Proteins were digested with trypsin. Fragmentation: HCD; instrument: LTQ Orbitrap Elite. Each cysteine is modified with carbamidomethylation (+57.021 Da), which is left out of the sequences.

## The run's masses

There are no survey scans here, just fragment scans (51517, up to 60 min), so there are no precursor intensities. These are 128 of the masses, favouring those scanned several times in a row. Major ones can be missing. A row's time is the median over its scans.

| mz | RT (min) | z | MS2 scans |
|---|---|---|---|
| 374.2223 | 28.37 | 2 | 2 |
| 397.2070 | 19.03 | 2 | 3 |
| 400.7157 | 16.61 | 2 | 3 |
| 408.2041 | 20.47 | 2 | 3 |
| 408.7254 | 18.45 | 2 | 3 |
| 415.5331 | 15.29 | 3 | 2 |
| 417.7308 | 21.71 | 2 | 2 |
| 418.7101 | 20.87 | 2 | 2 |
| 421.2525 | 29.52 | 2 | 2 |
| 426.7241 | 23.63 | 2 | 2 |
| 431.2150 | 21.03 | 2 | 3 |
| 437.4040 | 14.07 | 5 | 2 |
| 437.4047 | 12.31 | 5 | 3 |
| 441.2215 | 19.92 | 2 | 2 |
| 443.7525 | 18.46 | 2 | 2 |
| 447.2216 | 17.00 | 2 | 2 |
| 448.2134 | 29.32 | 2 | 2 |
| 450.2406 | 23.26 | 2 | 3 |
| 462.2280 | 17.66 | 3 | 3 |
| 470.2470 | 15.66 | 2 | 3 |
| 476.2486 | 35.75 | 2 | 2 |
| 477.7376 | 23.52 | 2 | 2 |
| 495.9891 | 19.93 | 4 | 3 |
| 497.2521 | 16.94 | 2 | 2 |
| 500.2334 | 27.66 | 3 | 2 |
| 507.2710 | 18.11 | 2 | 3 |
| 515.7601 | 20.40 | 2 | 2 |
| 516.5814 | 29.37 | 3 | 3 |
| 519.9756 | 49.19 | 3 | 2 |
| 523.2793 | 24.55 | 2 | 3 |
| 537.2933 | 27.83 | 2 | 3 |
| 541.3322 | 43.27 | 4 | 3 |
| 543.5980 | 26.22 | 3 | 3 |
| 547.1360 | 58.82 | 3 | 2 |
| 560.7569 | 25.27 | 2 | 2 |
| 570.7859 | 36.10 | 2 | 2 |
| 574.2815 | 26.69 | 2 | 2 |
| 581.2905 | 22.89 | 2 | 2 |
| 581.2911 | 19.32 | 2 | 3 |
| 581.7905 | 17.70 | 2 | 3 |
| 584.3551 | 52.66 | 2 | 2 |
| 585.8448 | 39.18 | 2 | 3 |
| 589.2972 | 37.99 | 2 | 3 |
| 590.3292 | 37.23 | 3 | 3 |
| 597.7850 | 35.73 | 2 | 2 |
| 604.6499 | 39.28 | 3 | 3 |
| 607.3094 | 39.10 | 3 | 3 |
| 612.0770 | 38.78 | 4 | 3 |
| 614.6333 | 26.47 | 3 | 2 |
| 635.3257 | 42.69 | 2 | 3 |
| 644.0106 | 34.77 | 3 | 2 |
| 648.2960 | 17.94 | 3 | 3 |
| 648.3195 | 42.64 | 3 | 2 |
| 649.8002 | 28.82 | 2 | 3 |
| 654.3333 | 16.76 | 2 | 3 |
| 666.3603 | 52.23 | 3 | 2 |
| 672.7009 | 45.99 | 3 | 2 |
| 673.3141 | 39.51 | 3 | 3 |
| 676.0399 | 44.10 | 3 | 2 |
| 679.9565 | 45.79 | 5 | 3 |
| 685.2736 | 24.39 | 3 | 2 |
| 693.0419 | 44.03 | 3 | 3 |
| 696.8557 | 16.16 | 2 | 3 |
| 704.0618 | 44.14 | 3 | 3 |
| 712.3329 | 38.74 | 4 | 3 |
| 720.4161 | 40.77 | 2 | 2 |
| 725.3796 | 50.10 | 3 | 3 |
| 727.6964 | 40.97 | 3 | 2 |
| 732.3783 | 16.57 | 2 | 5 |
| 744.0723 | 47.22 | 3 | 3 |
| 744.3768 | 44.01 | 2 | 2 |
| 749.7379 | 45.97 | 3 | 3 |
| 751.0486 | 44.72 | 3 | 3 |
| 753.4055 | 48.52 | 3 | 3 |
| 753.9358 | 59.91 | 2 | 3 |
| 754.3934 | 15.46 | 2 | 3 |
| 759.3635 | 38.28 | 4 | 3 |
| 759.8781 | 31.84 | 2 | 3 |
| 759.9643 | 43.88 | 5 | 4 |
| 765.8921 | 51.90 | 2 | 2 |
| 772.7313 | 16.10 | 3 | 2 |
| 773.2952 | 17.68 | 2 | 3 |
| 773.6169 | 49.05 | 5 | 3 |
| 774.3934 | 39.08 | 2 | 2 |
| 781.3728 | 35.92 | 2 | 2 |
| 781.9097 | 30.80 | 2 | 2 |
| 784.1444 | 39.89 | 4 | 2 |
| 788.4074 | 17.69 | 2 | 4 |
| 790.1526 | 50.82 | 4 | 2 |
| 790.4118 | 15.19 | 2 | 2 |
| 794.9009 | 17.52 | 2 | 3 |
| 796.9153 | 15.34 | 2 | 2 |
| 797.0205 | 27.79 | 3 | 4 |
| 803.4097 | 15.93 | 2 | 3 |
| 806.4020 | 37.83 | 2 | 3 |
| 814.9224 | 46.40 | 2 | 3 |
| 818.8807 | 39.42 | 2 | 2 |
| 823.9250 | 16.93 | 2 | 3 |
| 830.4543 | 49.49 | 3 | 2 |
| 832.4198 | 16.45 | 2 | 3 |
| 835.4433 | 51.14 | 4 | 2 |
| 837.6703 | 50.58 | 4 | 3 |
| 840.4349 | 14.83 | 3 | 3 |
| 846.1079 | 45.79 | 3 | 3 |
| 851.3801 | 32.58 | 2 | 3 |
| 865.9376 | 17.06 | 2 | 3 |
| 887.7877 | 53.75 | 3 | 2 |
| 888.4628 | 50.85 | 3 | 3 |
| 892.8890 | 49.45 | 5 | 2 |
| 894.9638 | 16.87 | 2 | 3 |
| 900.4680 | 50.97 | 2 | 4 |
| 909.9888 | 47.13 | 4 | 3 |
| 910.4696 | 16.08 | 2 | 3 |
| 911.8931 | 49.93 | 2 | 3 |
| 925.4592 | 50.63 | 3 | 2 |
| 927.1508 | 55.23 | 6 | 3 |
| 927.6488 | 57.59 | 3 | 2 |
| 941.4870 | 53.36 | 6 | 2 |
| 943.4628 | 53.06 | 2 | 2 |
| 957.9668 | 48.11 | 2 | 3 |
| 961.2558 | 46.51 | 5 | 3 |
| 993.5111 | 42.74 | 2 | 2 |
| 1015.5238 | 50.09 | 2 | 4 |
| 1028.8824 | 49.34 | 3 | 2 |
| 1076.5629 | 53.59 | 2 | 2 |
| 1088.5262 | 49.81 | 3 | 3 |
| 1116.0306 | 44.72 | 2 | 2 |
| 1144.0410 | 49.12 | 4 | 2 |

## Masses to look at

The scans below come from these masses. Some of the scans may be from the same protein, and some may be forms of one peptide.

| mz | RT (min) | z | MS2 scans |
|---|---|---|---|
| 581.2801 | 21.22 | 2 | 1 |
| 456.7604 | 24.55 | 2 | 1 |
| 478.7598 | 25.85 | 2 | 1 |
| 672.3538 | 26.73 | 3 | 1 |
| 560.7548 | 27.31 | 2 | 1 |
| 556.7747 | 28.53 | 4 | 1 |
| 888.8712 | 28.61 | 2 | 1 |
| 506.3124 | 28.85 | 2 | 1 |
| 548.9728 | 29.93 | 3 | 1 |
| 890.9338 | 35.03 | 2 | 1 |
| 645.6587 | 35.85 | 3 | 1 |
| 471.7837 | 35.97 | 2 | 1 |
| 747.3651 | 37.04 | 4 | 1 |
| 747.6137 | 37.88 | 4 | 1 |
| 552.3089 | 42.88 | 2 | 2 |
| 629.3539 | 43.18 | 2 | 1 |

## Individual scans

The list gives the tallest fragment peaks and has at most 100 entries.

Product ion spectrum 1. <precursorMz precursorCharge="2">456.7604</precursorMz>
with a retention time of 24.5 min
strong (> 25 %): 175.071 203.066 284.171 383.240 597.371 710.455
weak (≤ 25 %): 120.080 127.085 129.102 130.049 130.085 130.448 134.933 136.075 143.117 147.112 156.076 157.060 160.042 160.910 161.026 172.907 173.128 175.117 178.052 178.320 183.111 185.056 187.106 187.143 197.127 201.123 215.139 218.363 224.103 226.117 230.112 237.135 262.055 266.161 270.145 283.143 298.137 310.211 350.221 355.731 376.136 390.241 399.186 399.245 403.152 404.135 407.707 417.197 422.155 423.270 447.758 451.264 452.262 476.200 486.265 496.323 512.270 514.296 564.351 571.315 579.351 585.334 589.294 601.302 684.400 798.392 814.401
Interpretation: DSLTIVHK (very high, 99%)
Peak annotations: 129.102: y1-H2O, 130.085: y1-NH3, 147.112: y1, 173.128: int(SL-CO), 175.071: a2, 183.111: int(SL-H2O), 185.056: b2-H2O, 187.143: int(LT-CO), 197.127: int(LT-H2O), 201.123: int(SL), 203.066: b2, 215.139: int(LT), 237.135: int(VH), 266.161: y2-H2O, 284.171: y2, 298.137: b3-H2O, 355.731: y6++, 383.240: y3, 390.241: y7-H2O++, 399.186: b4-H2O, 399.245: y7++, 417.197: b4, 447.758: p-H2O++, 451.264: int(TIVH), 496.323: y4, 512.270: b5-H2O, 597.371: y5, 710.455: y6

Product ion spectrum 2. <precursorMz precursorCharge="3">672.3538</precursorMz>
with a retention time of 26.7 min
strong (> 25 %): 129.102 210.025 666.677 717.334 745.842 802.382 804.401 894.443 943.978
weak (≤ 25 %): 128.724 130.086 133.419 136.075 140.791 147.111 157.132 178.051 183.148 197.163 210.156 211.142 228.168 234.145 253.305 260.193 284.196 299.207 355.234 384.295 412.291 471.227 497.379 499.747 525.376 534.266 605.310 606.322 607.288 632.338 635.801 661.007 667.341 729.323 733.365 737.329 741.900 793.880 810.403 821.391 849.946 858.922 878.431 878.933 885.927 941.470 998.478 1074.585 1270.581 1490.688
Interpretation: KVAIIGYGSQGHAQACNLK (very high, 99%)
Peak annotations: 129.102: y1-H2O, 130.086: y1-NH3, 136.075: immonium Y, 147.111: y1, 211.142: b2-NH3, 228.168: b2, 260.193: y2, 284.196: int(VAI), 299.207: b3, 355.234: int(AIIG), 384.295: a4, 412.291: b4, 471.227: y8++, 497.379: a5, 499.747: y9++, 525.376: b5, 534.266: y4, 605.310: y5, 606.322: b12++, 607.288: y11++, 635.801: y12++, 666.677: p-NH3+++, 717.334: y13++, 733.365: y6, 737.329: y14-NH3++, 745.842: y14++, 793.880: y15-NH3++, 802.382: y15++, 804.401: y7, 858.922: y16++, 878.431: b17++, 878.933: b17++ isotope, 885.927: y17-NH3++, 894.443: y17++, 941.470: y8, 943.978: y18++, 998.478: y9, 1074.585: b11, 1270.581: y12, 1490.688: y14

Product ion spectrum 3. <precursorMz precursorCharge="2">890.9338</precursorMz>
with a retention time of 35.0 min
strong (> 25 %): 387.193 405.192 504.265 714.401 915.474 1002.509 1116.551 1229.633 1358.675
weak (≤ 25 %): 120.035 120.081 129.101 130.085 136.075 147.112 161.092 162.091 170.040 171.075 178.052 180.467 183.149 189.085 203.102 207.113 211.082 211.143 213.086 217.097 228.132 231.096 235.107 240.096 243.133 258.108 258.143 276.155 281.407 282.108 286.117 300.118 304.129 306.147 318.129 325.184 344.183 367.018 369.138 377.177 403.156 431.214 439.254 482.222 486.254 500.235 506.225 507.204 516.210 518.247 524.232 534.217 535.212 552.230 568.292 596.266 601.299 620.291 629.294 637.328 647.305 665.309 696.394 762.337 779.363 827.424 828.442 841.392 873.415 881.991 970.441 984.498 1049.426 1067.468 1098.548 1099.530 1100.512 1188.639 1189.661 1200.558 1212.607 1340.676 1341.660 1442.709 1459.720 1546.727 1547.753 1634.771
Interpretation: FSSTELNSSNPIVEEK (very high, 99%)
Peak annotations: 120.081: immonium F, 129.101: y1-H2O, 130.085: y1-NH3, 147.112: y1, 161.092: int(ST-CO), 171.075: int(ST-H2O), 183.149: int(PI-CO), 189.085: int(ST), 203.102: int(TE-CO), 207.113: a2, 211.143: int(PI), 213.086: int(TE-H2O), 217.097: b2-H2O, 228.132: int(LN), 231.096: int(TE), 235.107: b2, 243.133: int(EL), 258.143: y2-H2O, 276.155: y2, 300.118: int(STE-H2O), 304.129: b3-H2O, 318.129: int(STE), 325.184: int(NPI), 344.183: int(TEL), 403.156: int(NSSN), 405.192: y3, 431.214: int(STEL), 439.254: int(PIVE), 486.254: y4-H2O, 504.265: y4, 524.232: a5, 534.217: b5-H2O, 552.230: b5, 568.292: int(PIVEE), 647.305: b6-H2O, 665.309: b6, 696.394: y6-H2O, 714.401: y6, 762.337: b7-NH3, 779.363: b7, 828.442: y7, 915.474: y8, 984.498: y9-H2O, 1002.509: y9, 1067.468: b10, 1098.548: y10-H2O, 1099.530: y10-NH3, 1116.551: y10, 1212.607: y11-NH3, 1229.633: y11, 1340.676: y12-H2O, 1341.660: y12-NH3, 1358.675: y12, 1442.709: y13-NH3, 1459.720: y13

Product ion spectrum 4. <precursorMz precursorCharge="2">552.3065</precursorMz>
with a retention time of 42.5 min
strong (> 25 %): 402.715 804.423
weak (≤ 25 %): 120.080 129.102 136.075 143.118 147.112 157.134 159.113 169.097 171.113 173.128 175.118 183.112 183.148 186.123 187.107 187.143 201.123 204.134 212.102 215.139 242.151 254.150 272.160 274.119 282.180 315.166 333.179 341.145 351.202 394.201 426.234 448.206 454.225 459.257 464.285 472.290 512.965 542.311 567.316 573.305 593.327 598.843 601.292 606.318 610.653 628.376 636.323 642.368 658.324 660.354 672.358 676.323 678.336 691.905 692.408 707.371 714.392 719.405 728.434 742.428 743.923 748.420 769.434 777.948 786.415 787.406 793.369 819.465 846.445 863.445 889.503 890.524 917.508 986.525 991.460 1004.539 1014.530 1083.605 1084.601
Interpretation: VSLPNELFGK (very high, 99%)
Peak annotations: 120.080: immonium F, 129.102: y1-H2O, 147.112: y1, 159.113: a2, 169.097: b2-H2O, 173.128: int(SL-CO), 183.112: int(SL-H2O), 186.123: y2-H2O, 187.107: b2, 201.123: int(SL), 204.134: y2, 212.102: int(PN), 282.180: b3-H2O, 341.145: int(PNE), 351.202: y3, 394.201: y7-NH3++, 402.715: y7++, 454.225: int(LPNE), 459.257: y8++, 464.285: y4, 593.327: y5, 601.292: int(PNELF), 707.371: y6, 786.415: y7-H2O, 804.423: y7, 917.508: y8, 986.525: y9-H2O, 1004.539: y9

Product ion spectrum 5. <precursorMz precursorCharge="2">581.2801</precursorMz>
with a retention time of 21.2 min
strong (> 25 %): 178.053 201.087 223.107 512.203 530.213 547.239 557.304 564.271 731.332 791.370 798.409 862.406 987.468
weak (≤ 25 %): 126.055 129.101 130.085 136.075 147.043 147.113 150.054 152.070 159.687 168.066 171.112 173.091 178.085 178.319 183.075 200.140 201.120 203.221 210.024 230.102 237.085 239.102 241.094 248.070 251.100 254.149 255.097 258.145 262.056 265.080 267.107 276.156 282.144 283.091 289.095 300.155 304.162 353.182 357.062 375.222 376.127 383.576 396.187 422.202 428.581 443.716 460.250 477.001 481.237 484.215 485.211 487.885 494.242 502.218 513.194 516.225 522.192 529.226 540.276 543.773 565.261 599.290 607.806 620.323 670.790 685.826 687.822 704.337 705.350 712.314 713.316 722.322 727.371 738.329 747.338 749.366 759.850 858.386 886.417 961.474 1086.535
Interpretation: EAVASM[+15.9949]PGVER (very high, 99%)
Peak annotations: 173.091: a2, 183.075: b2-H2O, 201.087: b2, 254.149: int(PGV), 258.145: int(VAS), 282.144: b3-H2O, 300.155: b3, 304.162: y2, 353.182: b4-H2O, 396.187: y7++, 460.250: y4, 481.237: y9++, 540.276: y5-NH3, 557.304: y5, 704.337: y6, 727.371: y7-CH4SO, 791.370: y7, 798.409: y8-CH4SO, 862.406: y8, 961.474: y9

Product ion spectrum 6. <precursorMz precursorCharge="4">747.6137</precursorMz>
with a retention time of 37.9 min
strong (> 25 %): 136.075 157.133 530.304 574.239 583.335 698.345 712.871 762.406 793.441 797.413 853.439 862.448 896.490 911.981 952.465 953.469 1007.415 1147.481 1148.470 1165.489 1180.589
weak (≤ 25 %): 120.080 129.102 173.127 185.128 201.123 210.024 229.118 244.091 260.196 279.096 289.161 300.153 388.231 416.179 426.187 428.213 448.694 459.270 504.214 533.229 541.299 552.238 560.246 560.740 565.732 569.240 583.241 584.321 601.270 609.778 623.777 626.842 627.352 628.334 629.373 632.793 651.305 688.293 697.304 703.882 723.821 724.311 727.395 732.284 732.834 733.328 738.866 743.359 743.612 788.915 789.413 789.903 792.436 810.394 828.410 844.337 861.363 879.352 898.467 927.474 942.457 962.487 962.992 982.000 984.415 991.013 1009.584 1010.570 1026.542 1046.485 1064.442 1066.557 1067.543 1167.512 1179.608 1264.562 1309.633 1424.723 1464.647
Interpretation: YDSAHGTFQGTVEAVGDDKLVVN[+0.9840]GHEIK (high, 90%)
Peak annotations: 120.080: immonium F, 129.102: y1-H2O, 136.075: immonium Y, 173.127: int(TV-CO), 201.123: int(TV), 229.118: int(VE), 260.196: y2, 279.096: b2, 300.153: int(VEA), 416.179: int(GDDK), 504.214: b9++, 574.239: b11-H2O++, 583.241: b11++, 623.777: b12-H2O++, 626.842: y11++, 632.793: b12++, 688.293: b13-H2O++, 697.304: b13++, 698.345: y6, 712.871: y13++, 723.821: b14-H2O++, 724.311: b14-NH3++, 732.284: b7, 732.834: b14++, 743.359: p-NH3++++, 743.612: p-NH3++++ isotope, 762.406: y14++, 788.915: y15-H2O++, 789.413: y15-NH3++, 797.413: y7, 853.439: y16-H2O++, 861.363: b8-H2O, 862.448: y16++, 879.352: b8, 896.490: y8, 911.981: y17++, 962.487: y18++, 962.992: y18++ isotope, 982.000: y19-H2O++, 991.013: y19++, 1007.415: b9, 1009.584: y9, 1046.485: b20++, 1064.442: b10, 1147.481: b11-H2O, 1148.470: b11-NH3, 1165.489: b11, 1264.562: b12, 1424.723: y13, 1464.647: b14

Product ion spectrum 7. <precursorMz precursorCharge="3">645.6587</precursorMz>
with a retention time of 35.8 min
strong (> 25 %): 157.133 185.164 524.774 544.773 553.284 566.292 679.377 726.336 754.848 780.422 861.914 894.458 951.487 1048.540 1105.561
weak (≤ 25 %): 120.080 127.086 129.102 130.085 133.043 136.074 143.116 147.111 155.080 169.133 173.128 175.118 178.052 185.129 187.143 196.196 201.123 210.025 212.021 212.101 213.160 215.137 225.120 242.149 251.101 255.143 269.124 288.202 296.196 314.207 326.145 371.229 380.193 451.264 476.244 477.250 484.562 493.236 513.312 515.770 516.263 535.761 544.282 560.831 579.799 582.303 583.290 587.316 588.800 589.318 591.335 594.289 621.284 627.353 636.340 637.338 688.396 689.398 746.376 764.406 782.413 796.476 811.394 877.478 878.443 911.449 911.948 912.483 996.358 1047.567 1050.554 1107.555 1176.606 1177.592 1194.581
Interpretation: IVTLGPCSDDLHNPQLR (very high, 99%)
Peak annotations: 133.043: immonium C(cam), 175.118: y1, 185.164: a2, 213.160: b2, 288.202: y2, 296.196: b3-H2O, 314.207: b3, 371.229: int(VTLG), 513.312: y4, 627.353: y5, 726.336: y12++, 754.848: y13++, 764.406: y6, 811.394: y14++, 861.914: y15++, 911.449: y16++, 911.948: y16++ isotope, 1107.555: y9, 1194.581: y10
Apparently also in the isolation window: IAGPGNTIDYIR/2 at m/z 645.34, with 185.129: b2, 242.149: b3, 451.264: y3, 566.292: y4, 679.377: y5, 780.422: y6, 951.487: y8, 1048.540: y9, 1105.561: y10, 1176.606: y11

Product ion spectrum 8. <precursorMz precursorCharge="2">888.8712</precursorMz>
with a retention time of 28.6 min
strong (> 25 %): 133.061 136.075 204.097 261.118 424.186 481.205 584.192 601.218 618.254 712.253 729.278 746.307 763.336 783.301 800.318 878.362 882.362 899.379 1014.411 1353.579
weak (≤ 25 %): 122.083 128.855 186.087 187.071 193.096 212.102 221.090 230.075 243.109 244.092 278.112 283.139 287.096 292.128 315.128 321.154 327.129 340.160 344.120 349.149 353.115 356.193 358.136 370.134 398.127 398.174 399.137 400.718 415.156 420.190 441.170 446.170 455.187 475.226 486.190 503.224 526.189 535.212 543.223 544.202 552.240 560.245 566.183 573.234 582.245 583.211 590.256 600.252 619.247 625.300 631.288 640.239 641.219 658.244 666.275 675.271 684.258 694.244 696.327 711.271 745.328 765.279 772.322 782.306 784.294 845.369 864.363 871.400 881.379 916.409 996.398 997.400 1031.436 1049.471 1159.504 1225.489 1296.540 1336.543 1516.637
Interpretation: GGDNAGEGAAVDPNAGYGAN (very high, 98%)
Peak annotations: 133.061: y1, 136.075: immonium Y, 186.087: y2-H2O, 187.071: y2-NH3, 193.096: int(GY-CO), 204.097: y2, 212.102: int(PN), 221.090: int(GY), 230.075: b3, 243.109: y3-H2O, 244.092: y3-NH3, 261.118: y3, 278.112: int(GYG), 283.139: int(PNA), 287.096: int(GDN), 292.128: int(AGY), 315.128: int(AGEG), 327.129: int(DPN), 340.160: int(PNAG), 344.120: b4, 349.149: int(AGYG), 358.136: int(GDNA), 398.127: b5-NH3, 415.156: b5, 424.186: y4, 481.205: y5, 503.224: int(PNAGY), 535.212: y6-NH3, 552.240: y6, 560.245: int(PNAGYG), 583.211: b7-H2O, 584.192: b7-NH3, 601.218: b7, 640.239: b8-H2O, 641.219: b8-NH3, 658.244: b8, 666.275: y7, 711.271: b9-H2O, 712.253: b9-NH3, 729.278: b9, 746.307: y8-NH3, 763.336: y8, 772.322: a10, 782.306: b10-H2O, 783.301: b10-NH3, 800.318: b10, 878.362: y9, 881.379: b11-H2O, 882.362: b11-NH3, 899.379: b11, 996.398: b12-H2O, 997.400: b12-NH3, 1014.411: b12, 1031.436: y11-NH3, 1159.504: y13-NH3, 1225.489: b14, 1296.540: b15, 1336.543: b16-NH3, 1353.579: b16, 1516.637: b17

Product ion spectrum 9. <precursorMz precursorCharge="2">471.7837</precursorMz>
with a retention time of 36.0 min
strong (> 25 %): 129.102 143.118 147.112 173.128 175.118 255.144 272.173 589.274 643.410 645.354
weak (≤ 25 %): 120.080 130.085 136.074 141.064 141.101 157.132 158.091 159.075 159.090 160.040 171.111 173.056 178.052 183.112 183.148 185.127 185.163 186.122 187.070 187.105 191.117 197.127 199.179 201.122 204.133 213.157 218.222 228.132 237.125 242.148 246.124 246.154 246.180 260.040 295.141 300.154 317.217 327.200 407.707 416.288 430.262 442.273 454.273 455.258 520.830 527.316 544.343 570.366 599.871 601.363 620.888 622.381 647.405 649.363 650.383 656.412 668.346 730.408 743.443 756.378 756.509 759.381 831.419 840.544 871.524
Interpretation: ADLVQVIGK (very high, 98%)
Peak annotations: 129.102: y1-H2O, 130.085: y1-NH3, 147.112: y1, 159.075: a2, 186.122: y2-H2O, 187.070: b2, 187.105: y2-NH3, 204.133: y2, 300.154: b3, 317.217: y3, 416.288: y4, 527.316: y5-NH3, 544.343: y5, 643.410: y6, 871.524: y8

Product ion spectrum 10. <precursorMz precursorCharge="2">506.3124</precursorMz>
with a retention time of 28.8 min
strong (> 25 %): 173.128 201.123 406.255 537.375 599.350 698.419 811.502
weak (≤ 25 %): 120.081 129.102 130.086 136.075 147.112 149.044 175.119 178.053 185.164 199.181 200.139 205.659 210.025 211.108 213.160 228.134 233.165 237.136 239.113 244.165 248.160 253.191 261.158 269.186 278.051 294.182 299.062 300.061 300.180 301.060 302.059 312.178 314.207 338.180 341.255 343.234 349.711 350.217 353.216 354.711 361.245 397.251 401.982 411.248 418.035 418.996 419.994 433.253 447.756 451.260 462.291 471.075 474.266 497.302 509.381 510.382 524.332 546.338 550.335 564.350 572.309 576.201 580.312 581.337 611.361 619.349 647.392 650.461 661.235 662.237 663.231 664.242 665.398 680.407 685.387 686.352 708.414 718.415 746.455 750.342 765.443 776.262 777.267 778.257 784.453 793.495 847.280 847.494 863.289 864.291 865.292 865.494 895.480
Interpretation: SLLVHTLTK (very high, 99%)
Peak annotations: 129.102: y1-H2O, 130.086: y1-NH3, 147.112: y1, 173.128: a2, 185.164: int(LV-CO), 201.123: b2, 213.160: int(LV), 237.136: int(VH), 239.113: int(HT), 248.160: y2, 300.180: y5++, 314.207: b3, 338.180: int(VHT), 343.234: y3-H2O, 349.711: y6++, 350.217: int(LVH), 361.245: y3, 397.251: y7-H2O++, 406.255: y7++, 462.291: y4, 550.335: b5, 581.337: y5-H2O, 599.350: y5, 680.407: y6-H2O, 698.419: y6, 746.455: b7-H2O, 793.495: y7-H2O, 811.502: y7, 847.494: b8-H2O

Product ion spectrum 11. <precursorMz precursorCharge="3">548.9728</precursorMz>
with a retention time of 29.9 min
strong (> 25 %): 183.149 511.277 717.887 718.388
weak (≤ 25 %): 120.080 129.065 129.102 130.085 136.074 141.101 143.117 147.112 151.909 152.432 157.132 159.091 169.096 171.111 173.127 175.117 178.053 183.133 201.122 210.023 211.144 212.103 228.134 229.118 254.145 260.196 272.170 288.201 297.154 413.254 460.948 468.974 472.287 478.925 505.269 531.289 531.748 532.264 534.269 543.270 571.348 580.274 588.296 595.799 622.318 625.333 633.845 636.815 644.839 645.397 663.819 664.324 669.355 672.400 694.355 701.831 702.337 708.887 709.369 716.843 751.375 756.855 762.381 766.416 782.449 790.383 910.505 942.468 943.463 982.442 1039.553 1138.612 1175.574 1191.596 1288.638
Interpretation: LPPAQVEQHSQGILK (very high, 99%)
Peak annotations: 129.102: y1-H2O, 130.085: y1-NH3, 141.101: int(PA-CO), 143.117: int(GI-CO), 147.112: y1, 169.096: int(PA), 171.111: int(GI), 183.149: a2, 201.122: int(VE-CO), 211.144: b2, 228.134: int(QV), 229.118: int(VE), 260.196: y2, 297.154: int(PAQ), 478.925: y13+++, 511.277: y9-H2O++, 622.318: int(PPAQVE), 625.333: y11-NH3++, 633.845: y11++, 636.815: b12++, 645.397: y6, 669.355: y12++, 708.887: y13-H2O++, 709.369: y13-NH3++, 717.887: y13++, 718.388: b7-NH3, 766.416: y14++, 782.449: y7, 910.505: y8, 1039.553: y9, 1138.612: y10

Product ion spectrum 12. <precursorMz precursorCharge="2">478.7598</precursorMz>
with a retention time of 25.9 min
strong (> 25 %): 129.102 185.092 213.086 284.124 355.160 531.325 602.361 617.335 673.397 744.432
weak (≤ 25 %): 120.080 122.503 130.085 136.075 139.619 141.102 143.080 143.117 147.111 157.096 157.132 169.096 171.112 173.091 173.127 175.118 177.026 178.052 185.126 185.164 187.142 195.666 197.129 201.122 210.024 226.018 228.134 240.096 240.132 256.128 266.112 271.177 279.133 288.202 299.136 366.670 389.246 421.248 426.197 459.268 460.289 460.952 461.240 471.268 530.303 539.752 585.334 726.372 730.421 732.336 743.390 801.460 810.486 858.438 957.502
Interpretation: DPAAAAATIR (very high, 99%)
Peak annotations: 141.102: int(PA-CO), 143.080: int(AA), 169.096: int(PA), 173.091: int(AT), 175.118: y1, 185.092: a2, 213.086: b2, 240.132: int(PAA), 256.128: a3, 266.112: b3-H2O, 271.177: y2-NH3, 284.124: b3, 288.202: y2, 355.160: b4, 389.246: y3, 421.248: y9++, 426.197: b5, 460.289: y4, 531.325: y5, 585.334: y6-NH3, 602.361: y6, 673.397: y7, 744.432: y8

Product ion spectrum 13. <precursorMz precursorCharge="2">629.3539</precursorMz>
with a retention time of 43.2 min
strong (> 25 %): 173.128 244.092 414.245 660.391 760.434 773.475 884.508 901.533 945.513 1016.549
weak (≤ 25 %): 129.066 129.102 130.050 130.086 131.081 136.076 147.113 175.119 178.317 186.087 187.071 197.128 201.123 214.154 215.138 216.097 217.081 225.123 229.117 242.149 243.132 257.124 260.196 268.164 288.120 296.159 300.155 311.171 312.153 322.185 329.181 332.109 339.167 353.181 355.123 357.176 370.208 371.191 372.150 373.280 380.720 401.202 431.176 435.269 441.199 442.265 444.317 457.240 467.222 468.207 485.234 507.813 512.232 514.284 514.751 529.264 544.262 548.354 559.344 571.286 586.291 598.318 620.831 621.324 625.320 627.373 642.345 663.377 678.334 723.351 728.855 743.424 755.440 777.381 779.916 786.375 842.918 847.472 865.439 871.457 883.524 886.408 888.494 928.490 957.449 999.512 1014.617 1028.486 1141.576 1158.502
Interpretation: GGEIQITDALLK (very high, 99%)
Peak annotations: 129.102: y1-H2O, 130.086: y1-NH3, 147.113: y1, 187.071: int(GE), 197.128: int(IT-H2O), 214.154: int(IQ-CO), 215.138: int(IT), 216.097: a3, 217.081: int(TD), 242.149: int(IQ), 244.092: b3, 260.196: y2, 288.120: int(TDA), 300.155: int(GEI), 322.185: y6-NH3++, 329.181: a4, 339.167: b4-H2O, 357.176: b4, 373.280: y3, 401.202: int(ITDA), 442.265: y8-H2O++, 444.317: y4, 457.240: a5, 467.222: b5-H2O, 468.207: b5-NH3, 485.234: b5, 507.813: y9++, 559.344: y5, 598.318: b6, 660.391: y6, 773.475: y7, 883.524: y8-H2O, 884.508: y8-NH3, 901.533: y8, 1014.617: y9
Apparently also in the isolation window: ELAGQPDLLFR/2 at m/z 629.84, with 175.119: y1, 243.132: b2, 371.191: b4, 435.269: y3, 548.354: y4, 663.377: y5, 760.434: y6, 888.494: y7, 945.513: y8, 1016.549: y9

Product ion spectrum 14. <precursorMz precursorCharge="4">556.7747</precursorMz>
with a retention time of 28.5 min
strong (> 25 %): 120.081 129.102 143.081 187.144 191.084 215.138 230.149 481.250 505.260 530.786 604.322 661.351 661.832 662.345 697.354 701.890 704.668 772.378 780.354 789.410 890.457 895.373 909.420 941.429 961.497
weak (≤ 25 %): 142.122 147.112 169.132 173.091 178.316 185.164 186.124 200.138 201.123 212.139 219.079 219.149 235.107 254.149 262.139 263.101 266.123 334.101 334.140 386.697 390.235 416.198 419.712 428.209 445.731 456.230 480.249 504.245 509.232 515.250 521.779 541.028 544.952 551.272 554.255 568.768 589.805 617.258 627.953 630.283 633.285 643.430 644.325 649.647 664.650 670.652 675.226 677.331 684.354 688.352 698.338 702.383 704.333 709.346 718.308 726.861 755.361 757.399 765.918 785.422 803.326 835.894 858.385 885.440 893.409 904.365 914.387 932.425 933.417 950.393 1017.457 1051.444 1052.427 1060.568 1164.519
Interpretation: LTKPDEM[+15.9949]ADFVATQGVDKDK (very high, 99%)
Peak annotations: 120.081: immonium F, 129.102: y1-H2O, 147.112: y1, 173.091: int(AT), 187.144: a2, 191.084: int(M[+15.9949]A-CO), 212.139: int(TK-H2O), 215.138: b2, 219.079: int(M[+15.9949]A), 230.149: int(TK), 235.107: int(DF-CO), 262.139: y2, 263.101: int(DF), 334.140: int(ADF), 386.697: y7-NH3++, 390.235: y3, 416.198: b7++, 445.731: y8++, 481.250: y9++, 505.260: y4, 509.232: b9++, 521.779: y10-H2O++, 530.786: y10++, 604.322: y5, 627.953: y17+++, 644.325: y6-NH3, 661.351: y6, 661.832: y12++, 670.652: y18+++, 675.226: int(PDEM[+15.9949]AD), 684.354: b6, 688.352: y13-H2O++, 697.354: y13++, 704.333: y19+++, 704.668: y19+++ isotope, 709.346: b13-H2O++, 772.378: y7-NH3, 789.410: y7, 890.457: y8, 909.420: b17-NH3++, 932.425: y17-H2O++, 941.429: y17++, 961.497: y9, 1017.457: b9, 1060.568: y10, 1164.519: b10

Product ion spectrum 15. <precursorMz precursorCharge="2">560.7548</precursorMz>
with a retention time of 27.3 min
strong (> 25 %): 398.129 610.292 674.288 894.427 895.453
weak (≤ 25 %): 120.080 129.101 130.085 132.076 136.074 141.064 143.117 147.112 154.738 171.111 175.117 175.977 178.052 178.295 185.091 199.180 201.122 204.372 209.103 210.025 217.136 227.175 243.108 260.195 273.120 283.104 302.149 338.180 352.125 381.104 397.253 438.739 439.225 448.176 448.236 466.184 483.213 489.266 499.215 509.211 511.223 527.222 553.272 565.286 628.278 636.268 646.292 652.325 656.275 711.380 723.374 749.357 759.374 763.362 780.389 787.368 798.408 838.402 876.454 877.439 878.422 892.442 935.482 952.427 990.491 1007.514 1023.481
Interpretation: [-17.0265]-QGNDIGSQYR (very high, 99%)
Peak annotations: 136.074: immonium Y, 141.064: a2, 175.117: y1, 273.120: int(GSQ), 283.104: b3, 338.180: y2, 381.104: b4-NH3, 398.129: b4, 553.272: y4, 610.292: y5, 723.374: y6, 838.402: y7

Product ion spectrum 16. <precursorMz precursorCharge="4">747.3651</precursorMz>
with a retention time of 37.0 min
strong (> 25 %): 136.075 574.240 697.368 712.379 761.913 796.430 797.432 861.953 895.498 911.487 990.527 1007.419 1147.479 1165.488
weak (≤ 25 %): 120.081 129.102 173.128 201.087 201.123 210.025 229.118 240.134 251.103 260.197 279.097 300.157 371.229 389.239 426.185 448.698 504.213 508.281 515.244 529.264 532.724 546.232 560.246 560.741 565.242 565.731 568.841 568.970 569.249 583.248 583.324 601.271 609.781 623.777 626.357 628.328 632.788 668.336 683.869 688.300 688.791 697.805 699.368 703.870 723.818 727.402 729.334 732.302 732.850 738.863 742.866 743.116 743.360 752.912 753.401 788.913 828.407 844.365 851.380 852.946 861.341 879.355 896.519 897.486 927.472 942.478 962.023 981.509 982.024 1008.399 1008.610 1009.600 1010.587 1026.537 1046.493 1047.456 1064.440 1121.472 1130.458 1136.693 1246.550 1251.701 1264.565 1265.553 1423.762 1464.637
Compared with scan 6, the neutral mass is about 0.99 Da lighter. Shared peaks include scan 6's b9++, b10, b11, b11++, b12, b12++, b14 and y2. Shifted by that mass, divided by the ion's charge: that scan's y6 to 697.368, y7 to 796.430, y8 to 895.498, y11++ to 626.357, y13++ to 712.379.
Interpretation: YDSAHGTFQGTVEAVGDDKLVVNGHEIK (very high, 99%)
Peak annotations: 120.081: immonium F, 129.102: y1-H2O, 136.075: immonium Y, 173.128: int(TV-CO), 201.087: int(EA), 201.123: int(TV), 229.118: int(VE), 251.103: a2, 260.197: y2, 279.097: b2, 300.157: int(VEA), 371.229: y3-H2O, 389.239: y3, 504.213: b9++, 508.281: y14+++, 532.724: b10++, 568.841: y10++, 574.240: b11-H2O++, 583.248: b11++, 583.324: y5, 623.777: b12-H2O++, 626.357: y11++, 632.788: b12++, 683.869: y12++, 688.300: b13-H2O++, 688.791: b13-NH3++, 697.368: y6, 703.870: y13-NH3++, 712.379: y13++, 723.818: b14-H2O++, 742.866: p-H2O++++, 743.116: p-NH3++++, 743.360: p-NH3++++ isotope, 752.912: y14-H2O++, 753.401: y14-NH3++, 761.913: y14++, 788.913: y15-NH3++, 796.430: y7, 797.432: y15++, 852.946: y16-H2O++, 861.953: y16++, 879.355: b8, 895.498: y8, 911.487: y17++, 981.509: y19-H2O++, 990.527: y19++, 1007.419: b9, 1064.440: b10, 1147.479: b11-H2O, 1165.488: b11, 1246.550: b12-H2O, 1251.701: y11, 1264.565: b12, 1423.762: y13, 1464.637: b14

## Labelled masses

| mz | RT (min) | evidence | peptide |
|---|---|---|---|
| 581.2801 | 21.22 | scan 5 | EAVASM[+15.9949]PGVER |
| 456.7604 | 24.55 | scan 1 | DSLTIVHK |
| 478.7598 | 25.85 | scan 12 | DPAAAAATIR |
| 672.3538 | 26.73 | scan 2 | KVAIIGYGSQGHAQACNLK |
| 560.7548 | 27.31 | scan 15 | [-17.0265]-QGNDIGSQYR |
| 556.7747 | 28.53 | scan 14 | LTKPDEM[+15.9949]ADFVATQGVDKDK |
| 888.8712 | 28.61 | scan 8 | GGDNAGEGAAVDPNAGYGAN |
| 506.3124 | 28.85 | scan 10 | SLLVHTLTK |
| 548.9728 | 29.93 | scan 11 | LPPAQVEQHSQGILK |
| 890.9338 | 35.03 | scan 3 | FSSTELNSSNPIVEEK |
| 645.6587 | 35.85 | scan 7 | IVTLGPCSDDLHNPQLR |
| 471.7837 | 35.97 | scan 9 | ADLVQVIGK |
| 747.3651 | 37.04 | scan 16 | YDSAHGTFQGTVEAVGDDKLVVNGHEIK |
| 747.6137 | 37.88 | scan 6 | YDSAHGTFQGTVEAVGDDKLVVN[+0.9840]GHEIK |
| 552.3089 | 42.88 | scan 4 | VSLPNELFGK |
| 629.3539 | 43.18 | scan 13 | GGEIQITDALLK |